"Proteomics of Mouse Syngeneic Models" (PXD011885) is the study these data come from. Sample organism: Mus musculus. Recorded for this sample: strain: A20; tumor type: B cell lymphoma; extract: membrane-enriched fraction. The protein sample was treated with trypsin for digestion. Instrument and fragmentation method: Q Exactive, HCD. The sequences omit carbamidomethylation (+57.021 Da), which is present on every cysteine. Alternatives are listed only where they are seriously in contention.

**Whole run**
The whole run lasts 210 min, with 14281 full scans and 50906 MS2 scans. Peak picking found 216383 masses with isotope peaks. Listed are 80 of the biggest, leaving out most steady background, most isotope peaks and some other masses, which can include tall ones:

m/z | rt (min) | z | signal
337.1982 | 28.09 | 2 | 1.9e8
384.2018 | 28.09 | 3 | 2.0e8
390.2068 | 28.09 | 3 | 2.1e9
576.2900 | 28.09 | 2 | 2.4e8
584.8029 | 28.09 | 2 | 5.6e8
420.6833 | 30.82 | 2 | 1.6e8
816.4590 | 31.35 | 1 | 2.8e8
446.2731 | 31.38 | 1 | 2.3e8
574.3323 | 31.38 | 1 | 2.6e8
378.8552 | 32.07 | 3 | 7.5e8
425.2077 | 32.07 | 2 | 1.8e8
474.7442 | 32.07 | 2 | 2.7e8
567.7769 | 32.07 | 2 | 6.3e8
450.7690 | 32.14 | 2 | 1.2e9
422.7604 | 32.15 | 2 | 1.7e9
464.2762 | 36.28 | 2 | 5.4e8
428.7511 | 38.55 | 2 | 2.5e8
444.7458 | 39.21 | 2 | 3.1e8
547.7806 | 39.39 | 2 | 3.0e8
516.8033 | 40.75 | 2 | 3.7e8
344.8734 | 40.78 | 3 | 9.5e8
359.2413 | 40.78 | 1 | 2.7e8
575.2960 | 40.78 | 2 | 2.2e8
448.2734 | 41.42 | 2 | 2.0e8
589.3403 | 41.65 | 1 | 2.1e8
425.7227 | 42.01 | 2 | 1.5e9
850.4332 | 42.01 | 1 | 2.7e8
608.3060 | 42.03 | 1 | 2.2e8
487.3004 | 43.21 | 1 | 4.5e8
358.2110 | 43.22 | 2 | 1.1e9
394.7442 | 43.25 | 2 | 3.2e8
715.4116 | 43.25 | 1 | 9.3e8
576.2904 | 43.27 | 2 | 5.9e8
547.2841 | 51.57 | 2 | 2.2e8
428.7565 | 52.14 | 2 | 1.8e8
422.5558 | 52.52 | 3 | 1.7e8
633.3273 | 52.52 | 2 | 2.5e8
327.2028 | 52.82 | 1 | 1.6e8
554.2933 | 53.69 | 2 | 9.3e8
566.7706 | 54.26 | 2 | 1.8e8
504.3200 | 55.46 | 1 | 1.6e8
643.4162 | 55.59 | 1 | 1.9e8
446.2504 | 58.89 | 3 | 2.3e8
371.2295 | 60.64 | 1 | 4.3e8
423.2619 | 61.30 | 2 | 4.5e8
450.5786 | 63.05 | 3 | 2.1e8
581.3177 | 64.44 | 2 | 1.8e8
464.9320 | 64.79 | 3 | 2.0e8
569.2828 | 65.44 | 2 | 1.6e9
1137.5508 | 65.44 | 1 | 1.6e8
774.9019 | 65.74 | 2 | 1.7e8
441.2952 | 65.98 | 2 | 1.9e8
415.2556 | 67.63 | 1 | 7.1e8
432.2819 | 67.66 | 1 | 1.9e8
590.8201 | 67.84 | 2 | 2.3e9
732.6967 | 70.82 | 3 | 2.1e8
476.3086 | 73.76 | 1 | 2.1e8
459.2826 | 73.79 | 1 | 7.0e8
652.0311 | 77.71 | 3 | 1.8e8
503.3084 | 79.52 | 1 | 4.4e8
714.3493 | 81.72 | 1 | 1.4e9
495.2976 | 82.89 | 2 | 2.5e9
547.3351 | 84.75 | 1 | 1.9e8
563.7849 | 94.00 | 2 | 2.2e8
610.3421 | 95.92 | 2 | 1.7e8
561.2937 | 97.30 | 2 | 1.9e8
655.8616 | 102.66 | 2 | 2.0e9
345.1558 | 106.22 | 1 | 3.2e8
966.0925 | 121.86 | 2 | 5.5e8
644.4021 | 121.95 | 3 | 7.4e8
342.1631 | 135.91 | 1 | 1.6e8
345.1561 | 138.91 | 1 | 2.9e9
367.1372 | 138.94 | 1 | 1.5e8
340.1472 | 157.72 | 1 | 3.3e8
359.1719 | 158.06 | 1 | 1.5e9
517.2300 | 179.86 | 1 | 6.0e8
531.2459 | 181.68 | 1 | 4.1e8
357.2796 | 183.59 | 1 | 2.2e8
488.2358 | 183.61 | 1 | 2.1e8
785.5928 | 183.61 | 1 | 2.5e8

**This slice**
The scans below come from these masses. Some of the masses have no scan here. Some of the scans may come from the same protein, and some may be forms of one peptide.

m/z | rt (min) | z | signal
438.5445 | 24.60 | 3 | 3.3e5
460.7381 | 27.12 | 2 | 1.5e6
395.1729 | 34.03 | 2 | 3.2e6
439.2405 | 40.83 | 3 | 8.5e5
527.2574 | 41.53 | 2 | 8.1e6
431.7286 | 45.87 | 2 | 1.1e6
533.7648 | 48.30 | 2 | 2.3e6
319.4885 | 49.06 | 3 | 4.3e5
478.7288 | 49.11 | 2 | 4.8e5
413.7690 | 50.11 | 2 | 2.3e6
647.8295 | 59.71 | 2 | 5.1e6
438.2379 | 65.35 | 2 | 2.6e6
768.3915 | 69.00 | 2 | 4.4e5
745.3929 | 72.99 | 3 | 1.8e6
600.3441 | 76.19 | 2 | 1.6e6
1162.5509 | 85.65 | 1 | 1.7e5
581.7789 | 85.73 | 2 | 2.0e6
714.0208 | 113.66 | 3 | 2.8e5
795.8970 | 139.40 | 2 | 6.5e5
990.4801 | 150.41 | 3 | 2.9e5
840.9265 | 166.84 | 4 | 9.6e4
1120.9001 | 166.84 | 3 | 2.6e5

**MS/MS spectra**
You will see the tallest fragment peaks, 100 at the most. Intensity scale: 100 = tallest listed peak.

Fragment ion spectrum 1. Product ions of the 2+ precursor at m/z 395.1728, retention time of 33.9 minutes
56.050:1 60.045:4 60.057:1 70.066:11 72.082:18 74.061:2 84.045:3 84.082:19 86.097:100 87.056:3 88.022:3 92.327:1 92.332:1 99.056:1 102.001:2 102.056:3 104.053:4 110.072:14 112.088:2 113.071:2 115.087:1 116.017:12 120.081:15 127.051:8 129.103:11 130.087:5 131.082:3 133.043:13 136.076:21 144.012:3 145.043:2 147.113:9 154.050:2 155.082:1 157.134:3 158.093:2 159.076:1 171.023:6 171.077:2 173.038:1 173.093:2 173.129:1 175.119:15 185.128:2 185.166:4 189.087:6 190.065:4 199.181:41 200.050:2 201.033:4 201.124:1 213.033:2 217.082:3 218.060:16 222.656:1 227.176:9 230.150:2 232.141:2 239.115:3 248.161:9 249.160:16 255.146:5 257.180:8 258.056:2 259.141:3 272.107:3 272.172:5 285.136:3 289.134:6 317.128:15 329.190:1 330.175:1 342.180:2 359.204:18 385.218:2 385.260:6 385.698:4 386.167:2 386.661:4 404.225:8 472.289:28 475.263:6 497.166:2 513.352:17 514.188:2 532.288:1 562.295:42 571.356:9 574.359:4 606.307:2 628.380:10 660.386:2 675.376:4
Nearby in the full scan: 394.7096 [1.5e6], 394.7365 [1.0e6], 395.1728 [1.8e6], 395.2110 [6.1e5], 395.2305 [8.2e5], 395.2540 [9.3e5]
Peptide candidates: not identified

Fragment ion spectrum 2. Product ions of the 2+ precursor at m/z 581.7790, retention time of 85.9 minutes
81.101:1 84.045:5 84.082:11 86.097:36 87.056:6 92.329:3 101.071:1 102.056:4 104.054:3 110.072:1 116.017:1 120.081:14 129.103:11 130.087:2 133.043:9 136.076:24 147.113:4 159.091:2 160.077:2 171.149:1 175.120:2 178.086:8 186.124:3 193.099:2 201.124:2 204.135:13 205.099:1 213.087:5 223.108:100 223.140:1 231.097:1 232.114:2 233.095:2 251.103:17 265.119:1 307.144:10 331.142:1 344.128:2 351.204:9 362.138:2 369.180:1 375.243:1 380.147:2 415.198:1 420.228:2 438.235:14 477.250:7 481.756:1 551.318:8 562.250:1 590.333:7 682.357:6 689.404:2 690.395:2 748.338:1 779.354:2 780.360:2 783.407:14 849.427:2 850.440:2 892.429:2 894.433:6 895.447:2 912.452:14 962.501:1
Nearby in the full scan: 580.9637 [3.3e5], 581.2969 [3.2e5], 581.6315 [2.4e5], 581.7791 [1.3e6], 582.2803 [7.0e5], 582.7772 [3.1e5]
Peptide candidates:
1. SYETMLSFGK: near certain
Source protein: Receptor expression-enhancing protein 4 (Reep4, Q8K072)
What each peak is: 84.045 imm. E-18, 84.082 imm. K-17, 86.097 imm. L/I, 102.056 imm. E, 104.054 imm. M, 120.081 imm. F, 129.103 y1-18, 130.087 y1-17, 136.076 imm. Y, 147.113 y1, 186.124 y2-18, 201.124 internal LS, 204.135 y2, 205.099 internal FG, 213.087 internal ET-18, 223.108 a2, 231.097 internal ET, 233.095 b2-18, 251.103 b2, 351.204 y3, 362.138 b3-18, 380.147 b3, 420.228 y4-18, 438.235 y4, 551.318 y5, 682.357 y6, 783.407 y7, 894.433 y8-18, 912.452 y8

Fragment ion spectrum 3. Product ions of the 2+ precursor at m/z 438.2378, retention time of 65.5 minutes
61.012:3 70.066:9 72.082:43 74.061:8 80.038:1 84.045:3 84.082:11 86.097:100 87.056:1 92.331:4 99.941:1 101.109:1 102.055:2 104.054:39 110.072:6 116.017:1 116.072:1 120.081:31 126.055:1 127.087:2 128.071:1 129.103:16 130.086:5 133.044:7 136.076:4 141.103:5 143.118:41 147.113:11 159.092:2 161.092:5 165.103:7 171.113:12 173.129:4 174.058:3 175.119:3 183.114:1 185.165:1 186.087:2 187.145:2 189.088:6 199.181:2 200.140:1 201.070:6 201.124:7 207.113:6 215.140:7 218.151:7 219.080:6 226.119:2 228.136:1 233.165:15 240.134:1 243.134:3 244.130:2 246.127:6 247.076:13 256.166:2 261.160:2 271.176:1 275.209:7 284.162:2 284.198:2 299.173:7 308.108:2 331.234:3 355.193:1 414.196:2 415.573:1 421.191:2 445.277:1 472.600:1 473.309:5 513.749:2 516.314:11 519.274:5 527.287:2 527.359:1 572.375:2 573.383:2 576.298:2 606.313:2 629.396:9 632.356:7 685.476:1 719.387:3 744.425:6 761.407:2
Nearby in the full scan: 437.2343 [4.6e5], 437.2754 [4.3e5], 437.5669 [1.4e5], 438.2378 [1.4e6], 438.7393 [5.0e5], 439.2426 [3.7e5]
Peptide candidates:
1. MDIANLAK: near certain
Source protein: Rac GTPase-activating protein 1 (Racgap1, Q9WVM1)
What each peak is: 84.082 imm. K-17, 86.097 imm. L/I, 87.056 imm. N, 101.109 imm. K, 104.054 imm. M, 129.103 y1-18, 130.086 y1-17, 147.113 y1, 200.140 y2-18, 201.124 y2-17, 218.151 y2, 219.080 a2, 247.076 b2, 299.173 internal IAN, 331.234 y3, 414.196 internal DIAN, 445.277 y4, 516.314 y5, 629.396 y6, 744.425 y7

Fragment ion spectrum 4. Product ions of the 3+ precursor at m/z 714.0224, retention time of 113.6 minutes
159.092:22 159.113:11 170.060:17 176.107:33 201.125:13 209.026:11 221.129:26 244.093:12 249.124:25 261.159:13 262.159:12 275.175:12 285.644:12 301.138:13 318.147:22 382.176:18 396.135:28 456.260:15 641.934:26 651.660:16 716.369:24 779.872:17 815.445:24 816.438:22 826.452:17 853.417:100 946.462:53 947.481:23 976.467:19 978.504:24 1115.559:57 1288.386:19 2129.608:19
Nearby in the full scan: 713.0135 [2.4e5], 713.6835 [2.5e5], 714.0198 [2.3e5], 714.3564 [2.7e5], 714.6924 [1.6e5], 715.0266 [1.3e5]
Peptide candidates:
1. FTSVFSNELHYVANELNR: very likely
Source protein: Family with sequence similarity 55, member C (Nxpe3, B9EKK6)
What each peak is: 221.129 a2, 244.093 internal NE, 249.124 b2, 318.147 b3-18, 716.369 y6, 779.872 y13^2+, 815.445 y7, 853.417 y14^2+, 946.462 y16^2+, 978.504 y8, 1115.559 y9

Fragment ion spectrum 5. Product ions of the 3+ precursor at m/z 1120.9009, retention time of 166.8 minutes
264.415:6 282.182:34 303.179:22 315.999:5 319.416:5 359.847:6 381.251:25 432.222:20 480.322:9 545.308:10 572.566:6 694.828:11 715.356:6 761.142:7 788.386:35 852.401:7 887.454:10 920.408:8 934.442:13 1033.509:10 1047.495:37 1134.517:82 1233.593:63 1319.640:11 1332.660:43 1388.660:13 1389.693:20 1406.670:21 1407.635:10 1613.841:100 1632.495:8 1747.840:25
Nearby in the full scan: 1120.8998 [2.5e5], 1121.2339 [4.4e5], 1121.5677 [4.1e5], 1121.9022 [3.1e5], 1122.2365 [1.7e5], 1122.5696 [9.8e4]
Peptide candidates:
1. IGEGMLADFVSQASPMIPAIVVSCVNEIEQR: very likely
Source protein: Rac GTPase-activating protein 1 (Racgap1, Q9WVM1)
What each peak is: 282.182 internal IPA, 303.179 y2, 381.251 internal PAIV, 432.222 y3, 480.322 internal PAIVV, 545.308 y4, 788.386 y6, 887.454 y7, 934.442 b9, 1033.509 b10, 1047.495 y8, 1134.517 y9, 1233.593 y10, 1319.640 b13, 1332.660 y11, 1388.660 b14-18, 1406.670 b14, 1613.841 y14, 1747.840 b17

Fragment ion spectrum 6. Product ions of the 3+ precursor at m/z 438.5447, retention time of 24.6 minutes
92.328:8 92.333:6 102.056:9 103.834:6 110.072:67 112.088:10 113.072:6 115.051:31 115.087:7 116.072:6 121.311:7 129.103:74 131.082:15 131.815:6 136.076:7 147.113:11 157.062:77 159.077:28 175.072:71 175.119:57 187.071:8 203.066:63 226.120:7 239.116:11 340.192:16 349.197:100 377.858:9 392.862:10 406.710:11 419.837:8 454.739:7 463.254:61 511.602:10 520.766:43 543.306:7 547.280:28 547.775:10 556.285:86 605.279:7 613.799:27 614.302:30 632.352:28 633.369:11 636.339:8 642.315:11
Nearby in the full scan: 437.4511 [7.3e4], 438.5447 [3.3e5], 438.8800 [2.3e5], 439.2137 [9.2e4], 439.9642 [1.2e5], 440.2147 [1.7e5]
Peptide candidates:
1. SDADIDHTAGRR: near certain
Source protein: DnaJ homolog subfamily C member 15 (Dnajc15, Q78YY6)
What each peak is: 110.072 imm. H, 112.088 imm. R-17, 159.077 internal DA-28, 175.072 a2, 175.119 y1, 187.071 internal DA, 203.066 b2, 239.116 internal HT, 340.192 y6-18^2+, 349.197 y6^2+, 406.710 y7^2+, 454.739 y8-17^2+, 463.254 y8^2+, 520.766 y9^2+, 543.306 y5-17, 547.280 y10-18^2+, 547.775 y10-17^2+, 556.285 y10^2+, 605.279 y11-17^2+, 613.799 y11^2+, 614.302 y11^2+ M+1

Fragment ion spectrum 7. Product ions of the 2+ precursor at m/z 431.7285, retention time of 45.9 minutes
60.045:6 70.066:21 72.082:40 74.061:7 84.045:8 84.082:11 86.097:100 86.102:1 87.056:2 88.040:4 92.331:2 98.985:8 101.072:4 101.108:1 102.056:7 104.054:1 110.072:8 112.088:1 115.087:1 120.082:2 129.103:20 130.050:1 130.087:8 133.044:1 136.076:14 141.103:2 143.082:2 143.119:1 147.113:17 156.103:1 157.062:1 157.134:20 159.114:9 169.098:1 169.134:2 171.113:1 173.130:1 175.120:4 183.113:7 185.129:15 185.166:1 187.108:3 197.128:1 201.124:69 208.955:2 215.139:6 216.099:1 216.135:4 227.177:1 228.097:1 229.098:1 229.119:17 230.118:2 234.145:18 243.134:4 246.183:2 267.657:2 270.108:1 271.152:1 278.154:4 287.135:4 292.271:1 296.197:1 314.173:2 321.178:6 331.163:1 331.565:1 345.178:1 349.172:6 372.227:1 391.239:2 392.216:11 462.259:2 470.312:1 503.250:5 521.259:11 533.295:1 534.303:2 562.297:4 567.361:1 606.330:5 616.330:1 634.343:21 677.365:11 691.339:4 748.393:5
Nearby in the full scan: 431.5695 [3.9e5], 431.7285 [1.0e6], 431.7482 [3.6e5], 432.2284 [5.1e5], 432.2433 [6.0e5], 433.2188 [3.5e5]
Peptide candidates:
1. DLLEASSK: very likely
Source protein: DnaJ homolog subfamily C member 15 (Dnajc15, Q78YY6)
What each peak is: 60.045 imm. S, 84.045 imm. E-18, 84.082 imm. K-17, 86.097 imm. L/I, 88.040 a1, 101.108 imm. K, 102.056 imm. E, 129.103 y1-18, 130.087 y1-17, 147.113 y1, 201.124 a2, 215.139 internal LE-28, 216.135 y2-18, 227.177 internal LL, 229.119 b2, 234.145 y2, 243.134 internal LE, 314.173 internal LEA, 321.178 y3, 392.216 y4, 503.250 y5-18, 521.259 y5, 616.330 y6-18, 634.343 y6

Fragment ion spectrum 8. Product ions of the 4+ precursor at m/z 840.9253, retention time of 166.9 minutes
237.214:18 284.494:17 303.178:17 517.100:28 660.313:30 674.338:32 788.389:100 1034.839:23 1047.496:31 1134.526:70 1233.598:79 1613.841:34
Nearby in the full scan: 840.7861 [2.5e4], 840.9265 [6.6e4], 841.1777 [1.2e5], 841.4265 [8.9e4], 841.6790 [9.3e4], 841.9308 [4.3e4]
The same neutral mass as scan 5, at another charge and at about the same time. Shared peaks include that scan's y2, y6, y8, y9, y10 and y14.
Peptide candidates:
1. IGEGMLADFVSQASPMIPAIVVSCVNEIEQR: toss-up
Source protein: Rac GTPase-activating protein 1 (Racgap1, Q9WVM1), if the peptide is right
What each peak is: 303.178 y2, 674.338 y5, 788.389 y6, 1047.496 y8, 1134.526 y9, 1233.598 y10, 1613.841 y14

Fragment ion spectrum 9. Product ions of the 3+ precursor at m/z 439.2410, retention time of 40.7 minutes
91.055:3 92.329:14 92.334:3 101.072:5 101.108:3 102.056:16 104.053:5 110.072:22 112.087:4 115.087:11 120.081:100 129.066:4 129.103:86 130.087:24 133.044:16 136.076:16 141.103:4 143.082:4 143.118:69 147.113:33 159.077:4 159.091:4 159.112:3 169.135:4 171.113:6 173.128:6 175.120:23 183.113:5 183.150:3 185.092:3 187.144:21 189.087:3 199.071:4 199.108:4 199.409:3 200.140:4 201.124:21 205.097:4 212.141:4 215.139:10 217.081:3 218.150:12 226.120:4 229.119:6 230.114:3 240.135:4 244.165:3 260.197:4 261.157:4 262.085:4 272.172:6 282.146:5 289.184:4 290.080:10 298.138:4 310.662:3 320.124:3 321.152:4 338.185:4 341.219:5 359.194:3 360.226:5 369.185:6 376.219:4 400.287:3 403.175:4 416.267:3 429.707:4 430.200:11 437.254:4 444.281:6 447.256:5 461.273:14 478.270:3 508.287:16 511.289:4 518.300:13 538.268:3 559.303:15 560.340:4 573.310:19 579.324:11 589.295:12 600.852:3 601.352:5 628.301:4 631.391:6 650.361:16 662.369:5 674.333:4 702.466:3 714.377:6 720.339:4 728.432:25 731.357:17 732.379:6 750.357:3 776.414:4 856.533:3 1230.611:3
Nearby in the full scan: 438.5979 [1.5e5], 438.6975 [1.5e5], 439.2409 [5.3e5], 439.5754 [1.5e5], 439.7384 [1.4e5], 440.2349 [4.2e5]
Peptide candidates:
1. GLCEKPLASAAAK: near certain
Source protein: Transportin-3 (Tnpo3, Q6P2B1)
What each peak is: 101.108 imm. K, 102.056 imm. E, 129.103 y1-18, 130.087 y1-17, 133.044 imm. C(cam), 143.118 a2, 147.113 y1, 171.113 b2, 200.140 y2-18, 201.124 y2-17, 218.150 y2, 230.114 internal ASA, 289.184 y3, 360.226 y4, 447.256 y5, 511.289 internal PLASAA, 518.300 y6, 573.310 y11^2+, 728.432 y8, 856.533 y9

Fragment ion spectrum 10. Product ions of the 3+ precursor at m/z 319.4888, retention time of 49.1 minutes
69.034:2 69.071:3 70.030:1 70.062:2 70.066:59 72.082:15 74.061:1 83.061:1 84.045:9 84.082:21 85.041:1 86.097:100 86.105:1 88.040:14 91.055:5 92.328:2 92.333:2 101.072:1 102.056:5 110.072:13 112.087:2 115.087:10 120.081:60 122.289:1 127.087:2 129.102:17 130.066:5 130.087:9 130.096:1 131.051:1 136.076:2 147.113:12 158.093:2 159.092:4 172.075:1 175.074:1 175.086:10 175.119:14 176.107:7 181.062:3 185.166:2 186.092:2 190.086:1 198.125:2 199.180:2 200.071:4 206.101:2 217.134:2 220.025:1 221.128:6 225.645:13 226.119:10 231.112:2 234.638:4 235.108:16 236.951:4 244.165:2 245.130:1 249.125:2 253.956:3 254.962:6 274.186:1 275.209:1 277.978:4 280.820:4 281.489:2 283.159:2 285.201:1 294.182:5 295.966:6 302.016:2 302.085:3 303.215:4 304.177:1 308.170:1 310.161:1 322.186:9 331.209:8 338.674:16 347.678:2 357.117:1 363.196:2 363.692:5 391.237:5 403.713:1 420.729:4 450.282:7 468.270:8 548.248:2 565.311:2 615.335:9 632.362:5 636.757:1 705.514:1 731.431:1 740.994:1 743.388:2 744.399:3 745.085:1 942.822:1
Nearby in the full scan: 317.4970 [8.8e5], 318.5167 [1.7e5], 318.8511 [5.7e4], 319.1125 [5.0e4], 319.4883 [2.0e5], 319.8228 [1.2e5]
Peptide candidates:
1. DFEDFRK: near certain
Source protein: Rac GTPase-activating protein 1 (Racgap1, Q9WVM1)
What each peak is: 74.061 y1^2+, 84.045 imm. E-18, 84.082 imm. K-17, 88.040 a1, 102.056 imm. E, 112.087 imm. R-17, 120.081 imm. F, 129.102 y1-18, 130.087 y1-17, 147.113 y1, 217.134 y3-17^2+, 225.645 y3^2+, 235.108 a2, 283.159 y4^2+, 303.215 y2, 338.674 y5-18^2+, 347.678 y5^2+, 450.282 y3, 548.248 internal EDFR, 565.311 y4

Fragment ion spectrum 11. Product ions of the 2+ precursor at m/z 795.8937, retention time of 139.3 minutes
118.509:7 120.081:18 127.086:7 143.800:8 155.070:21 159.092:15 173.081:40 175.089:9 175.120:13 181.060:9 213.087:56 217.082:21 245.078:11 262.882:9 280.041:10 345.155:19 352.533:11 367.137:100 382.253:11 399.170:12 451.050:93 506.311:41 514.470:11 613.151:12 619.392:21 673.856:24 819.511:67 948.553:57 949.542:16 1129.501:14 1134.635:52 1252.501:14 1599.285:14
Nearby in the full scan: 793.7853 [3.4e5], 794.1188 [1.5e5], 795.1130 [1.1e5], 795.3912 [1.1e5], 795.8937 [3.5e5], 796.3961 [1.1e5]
Peptide candidates:
1. DEPDWESLIFLAR: near certain
Source protein: GMP synthase [glutamine-hydrolyzing] (Gmps, Q3THK7)
What each peak is: 120.081 imm. F, 159.092 imm. W, 175.120 y1, 213.087 internal PD, 217.082 a2, 245.078 b2, 399.170 internal PDW, 506.311 y4, 619.392 y5, 673.856 y11^2+, 819.511 y7, 948.553 y8, 1134.635 y9

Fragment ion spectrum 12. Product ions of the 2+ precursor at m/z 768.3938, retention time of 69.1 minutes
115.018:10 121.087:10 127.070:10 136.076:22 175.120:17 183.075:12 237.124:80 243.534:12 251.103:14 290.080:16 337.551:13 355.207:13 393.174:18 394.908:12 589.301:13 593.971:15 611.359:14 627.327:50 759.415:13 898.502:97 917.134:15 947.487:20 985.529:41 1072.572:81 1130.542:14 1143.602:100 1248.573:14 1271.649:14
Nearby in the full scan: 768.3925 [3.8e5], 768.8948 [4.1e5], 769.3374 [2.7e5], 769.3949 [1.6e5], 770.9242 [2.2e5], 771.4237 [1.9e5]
Peptide candidates:
1. TYQASSPDEVALVR: very likely
Source protein: Probable phospholipid-transporting ATPase IIB (Atp9b, P98195)
What each peak is: 136.076 imm. Y, 175.120 y1, 237.124 a2, 393.174 b3, 627.327 y12-18^2+, 898.502 y8, 985.529 y9, 1072.572 y10, 1143.602 y11, 1271.649 y12

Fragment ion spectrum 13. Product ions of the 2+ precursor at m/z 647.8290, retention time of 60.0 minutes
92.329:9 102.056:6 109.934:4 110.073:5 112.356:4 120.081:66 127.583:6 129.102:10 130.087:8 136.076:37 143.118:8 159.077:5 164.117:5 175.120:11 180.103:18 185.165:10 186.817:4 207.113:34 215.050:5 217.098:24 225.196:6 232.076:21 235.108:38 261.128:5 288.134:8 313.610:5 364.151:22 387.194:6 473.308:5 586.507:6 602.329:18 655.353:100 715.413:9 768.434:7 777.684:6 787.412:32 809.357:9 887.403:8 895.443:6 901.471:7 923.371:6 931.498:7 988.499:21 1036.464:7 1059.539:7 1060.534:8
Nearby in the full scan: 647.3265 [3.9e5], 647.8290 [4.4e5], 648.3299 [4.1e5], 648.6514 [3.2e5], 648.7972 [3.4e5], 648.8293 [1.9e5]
Peptide candidates:
1. YAEYLPPSAQR: very likely
Source protein: DnaJ homolog subfamily C member 15 (Dnajc15, Q78YY6)
What each peak is: 102.056 imm. E, 136.076 imm. Y, 159.077 internal SA, 175.120 y1, 207.113 a2, 217.098 b2-18, 235.108 b2, 364.151 b3, 655.353 y6, 768.434 y7, 931.498 y8, 1060.534 y9
Probably mixed in: FSASGELGNGNIK/2 at m/z 647.33, with 602.329 y6, 715.413 y7, 901.471 y9, 1059.539 y11

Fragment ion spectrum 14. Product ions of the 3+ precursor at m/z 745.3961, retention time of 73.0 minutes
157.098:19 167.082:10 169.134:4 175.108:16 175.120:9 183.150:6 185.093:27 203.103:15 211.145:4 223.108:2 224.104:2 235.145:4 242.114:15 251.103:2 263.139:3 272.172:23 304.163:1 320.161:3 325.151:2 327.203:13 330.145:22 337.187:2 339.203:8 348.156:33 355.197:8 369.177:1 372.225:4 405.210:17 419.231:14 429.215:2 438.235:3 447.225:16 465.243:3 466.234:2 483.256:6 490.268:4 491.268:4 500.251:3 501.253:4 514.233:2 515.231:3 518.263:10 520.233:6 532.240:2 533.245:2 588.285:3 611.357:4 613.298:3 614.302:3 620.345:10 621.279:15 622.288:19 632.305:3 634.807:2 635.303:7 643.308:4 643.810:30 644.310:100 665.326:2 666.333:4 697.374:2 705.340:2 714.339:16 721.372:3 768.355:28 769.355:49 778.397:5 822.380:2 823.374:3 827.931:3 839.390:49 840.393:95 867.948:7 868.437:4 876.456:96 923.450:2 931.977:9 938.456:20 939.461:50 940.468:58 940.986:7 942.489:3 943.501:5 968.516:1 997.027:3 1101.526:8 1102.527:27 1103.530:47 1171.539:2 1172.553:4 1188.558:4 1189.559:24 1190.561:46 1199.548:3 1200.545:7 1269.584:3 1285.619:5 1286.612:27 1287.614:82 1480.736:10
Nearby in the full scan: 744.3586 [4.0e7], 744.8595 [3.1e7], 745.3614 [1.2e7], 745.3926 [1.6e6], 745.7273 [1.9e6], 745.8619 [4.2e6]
Peptide candidates:
1. SGPLQPVNSDSALNSRPLEPR: near certain
Source protein: Rac GTPase-activating protein 1 (Racgap1, Q9WVM1)
What each peak is: 175.120 y1, 224.104 b3-18, 242.114 b3, 272.172 y2, 327.203 a4, 337.187 b4-18, 339.203 internal PLQ, 355.197 b4, 419.231 y7-17^2+, 465.243 b5-18, 466.234 b5-17, 483.256 b5, 611.357 y5, 620.345 y11^2+, 697.374 y19^3+, 721.372 y13^2+, 778.397 y14^2+, 827.931 y15^2+, 867.948 y16-17^2+, 876.456 y16^2+, 931.977 y17-17^2+, 997.027 y18^2+

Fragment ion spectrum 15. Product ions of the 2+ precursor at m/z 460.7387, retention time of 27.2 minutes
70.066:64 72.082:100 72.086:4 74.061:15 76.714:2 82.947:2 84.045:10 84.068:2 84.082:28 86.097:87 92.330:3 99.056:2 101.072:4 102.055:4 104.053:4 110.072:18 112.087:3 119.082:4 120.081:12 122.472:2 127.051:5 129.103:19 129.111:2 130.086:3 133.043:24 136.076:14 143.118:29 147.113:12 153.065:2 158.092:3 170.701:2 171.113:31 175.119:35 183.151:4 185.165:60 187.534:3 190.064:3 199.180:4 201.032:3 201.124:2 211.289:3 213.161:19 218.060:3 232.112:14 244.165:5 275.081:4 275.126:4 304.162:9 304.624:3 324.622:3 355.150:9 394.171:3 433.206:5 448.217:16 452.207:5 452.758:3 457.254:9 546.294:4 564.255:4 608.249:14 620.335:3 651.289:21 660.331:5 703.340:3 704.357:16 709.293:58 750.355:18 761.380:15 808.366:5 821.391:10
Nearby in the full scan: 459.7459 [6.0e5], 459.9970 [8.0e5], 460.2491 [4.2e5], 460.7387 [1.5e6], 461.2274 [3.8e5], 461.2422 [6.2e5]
Peptide candidates:
1. VAVSCTQR: near certain
Source protein: Probable phospholipid-transporting ATPase IIB (Atp9b, P98195)
What each peak is: 72.082 imm. V, 74.061 imm. T, 84.045 imm. Q-17, 101.072 imm. Q, 112.087 imm. R-17, 133.043 imm. C(cam), 143.118 a2, 158.092 y1-17, 171.113 b2, 175.119 y1, 564.255 y4, 651.289 y5, 750.355 y6, 821.391 y7
Probably mixed in: IVTCGTDR/2 at m/z 461.23, with 213.161 b2, 448.217 y4, 608.249 y5, 709.293 y6, 808.366 y7

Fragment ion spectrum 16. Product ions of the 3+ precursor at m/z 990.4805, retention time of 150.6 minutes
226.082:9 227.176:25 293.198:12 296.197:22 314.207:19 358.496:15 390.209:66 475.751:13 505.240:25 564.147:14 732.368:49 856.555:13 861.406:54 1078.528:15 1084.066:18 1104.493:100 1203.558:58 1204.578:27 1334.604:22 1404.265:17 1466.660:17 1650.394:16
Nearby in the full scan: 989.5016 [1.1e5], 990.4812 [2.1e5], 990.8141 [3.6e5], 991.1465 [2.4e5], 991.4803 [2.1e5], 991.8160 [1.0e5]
Peptide candidates:
1. LLSLPLEYWNQFMMVDQENIDSQR: very likely
Source protein: Rac GTPase-activating protein 1 (Racgap1, Q9WVM1)
What each peak is: 227.176 b2, 296.197 b3-18, 314.207 b3, 390.209 y3, 505.240 y4, 732.368 y6, 861.406 y7, 1104.493 y9, 1203.558 y10, 1334.604 y11

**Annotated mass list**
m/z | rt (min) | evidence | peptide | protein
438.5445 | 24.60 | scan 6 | SDADIDHTAGRR | Dnajc15
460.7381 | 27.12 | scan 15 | VAVSCTQR | Atp9b
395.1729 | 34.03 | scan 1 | not assigned | -
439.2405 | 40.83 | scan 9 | GLCEKPLASAAAK | Tnpo3
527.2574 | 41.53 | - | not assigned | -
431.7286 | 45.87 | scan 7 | DLLEASSK | Dnajc15
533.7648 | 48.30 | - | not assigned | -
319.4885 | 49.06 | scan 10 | DFEDFRK | Racgap1
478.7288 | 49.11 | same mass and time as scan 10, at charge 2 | DFEDFRK | Racgap1
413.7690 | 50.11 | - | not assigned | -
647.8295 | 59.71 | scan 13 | YAEYLPPSAQR | Dnajc15
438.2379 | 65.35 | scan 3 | MDIANLAK | Racgap1
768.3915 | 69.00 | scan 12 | TYQASSPDEVALVR | Atp9b
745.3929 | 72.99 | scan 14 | SGPLQPVNSDSALNSRPLEPR | Racgap1
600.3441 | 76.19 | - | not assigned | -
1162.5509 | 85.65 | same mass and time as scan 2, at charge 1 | SYETMLSFGK | Reep4
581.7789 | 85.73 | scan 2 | SYETMLSFGK | Reep4
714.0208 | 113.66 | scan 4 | FTSVFSNELHYVANELNR | Nxpe3
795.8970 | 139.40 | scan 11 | DEPDWESLIFLAR | Gmps
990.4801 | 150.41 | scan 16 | LLSLPLEYWNQFMMVDQENIDSQR | Racgap1
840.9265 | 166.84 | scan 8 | IGEGMLADFVSQASPMIPAIVVSCVNEIEQR (uncertain) | Racgap1, if the peptide is right
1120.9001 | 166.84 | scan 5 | IGEGMLADFVSQASPMIPAIVVSCVNEIEQR | Racgap1

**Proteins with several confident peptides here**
- Scans 3, 5, 10, 14 and 16: 5 peptides of Rac GTPase-activating protein 1 (Racgap1, Q9WVM1). These scans cover residues 37-43, 250-270, 347-377, 492-499 and 532-555 of its 628 residues. Scan 8 may belong here too.
- Scans 6, 7 and 13: 3 peptides of DnaJ homolog subfamily C member 15 (Dnajc15, Q78YY6). These scans cover residues 15-37 and 140-147 of its 149 residues.
- Scans 12 and 15: 2 peptides of Probable phospholipid-transporting ATPase IIB (Atp9b, P98195). These scans cover residues 278-285 and 582-595 of its 1146 residues.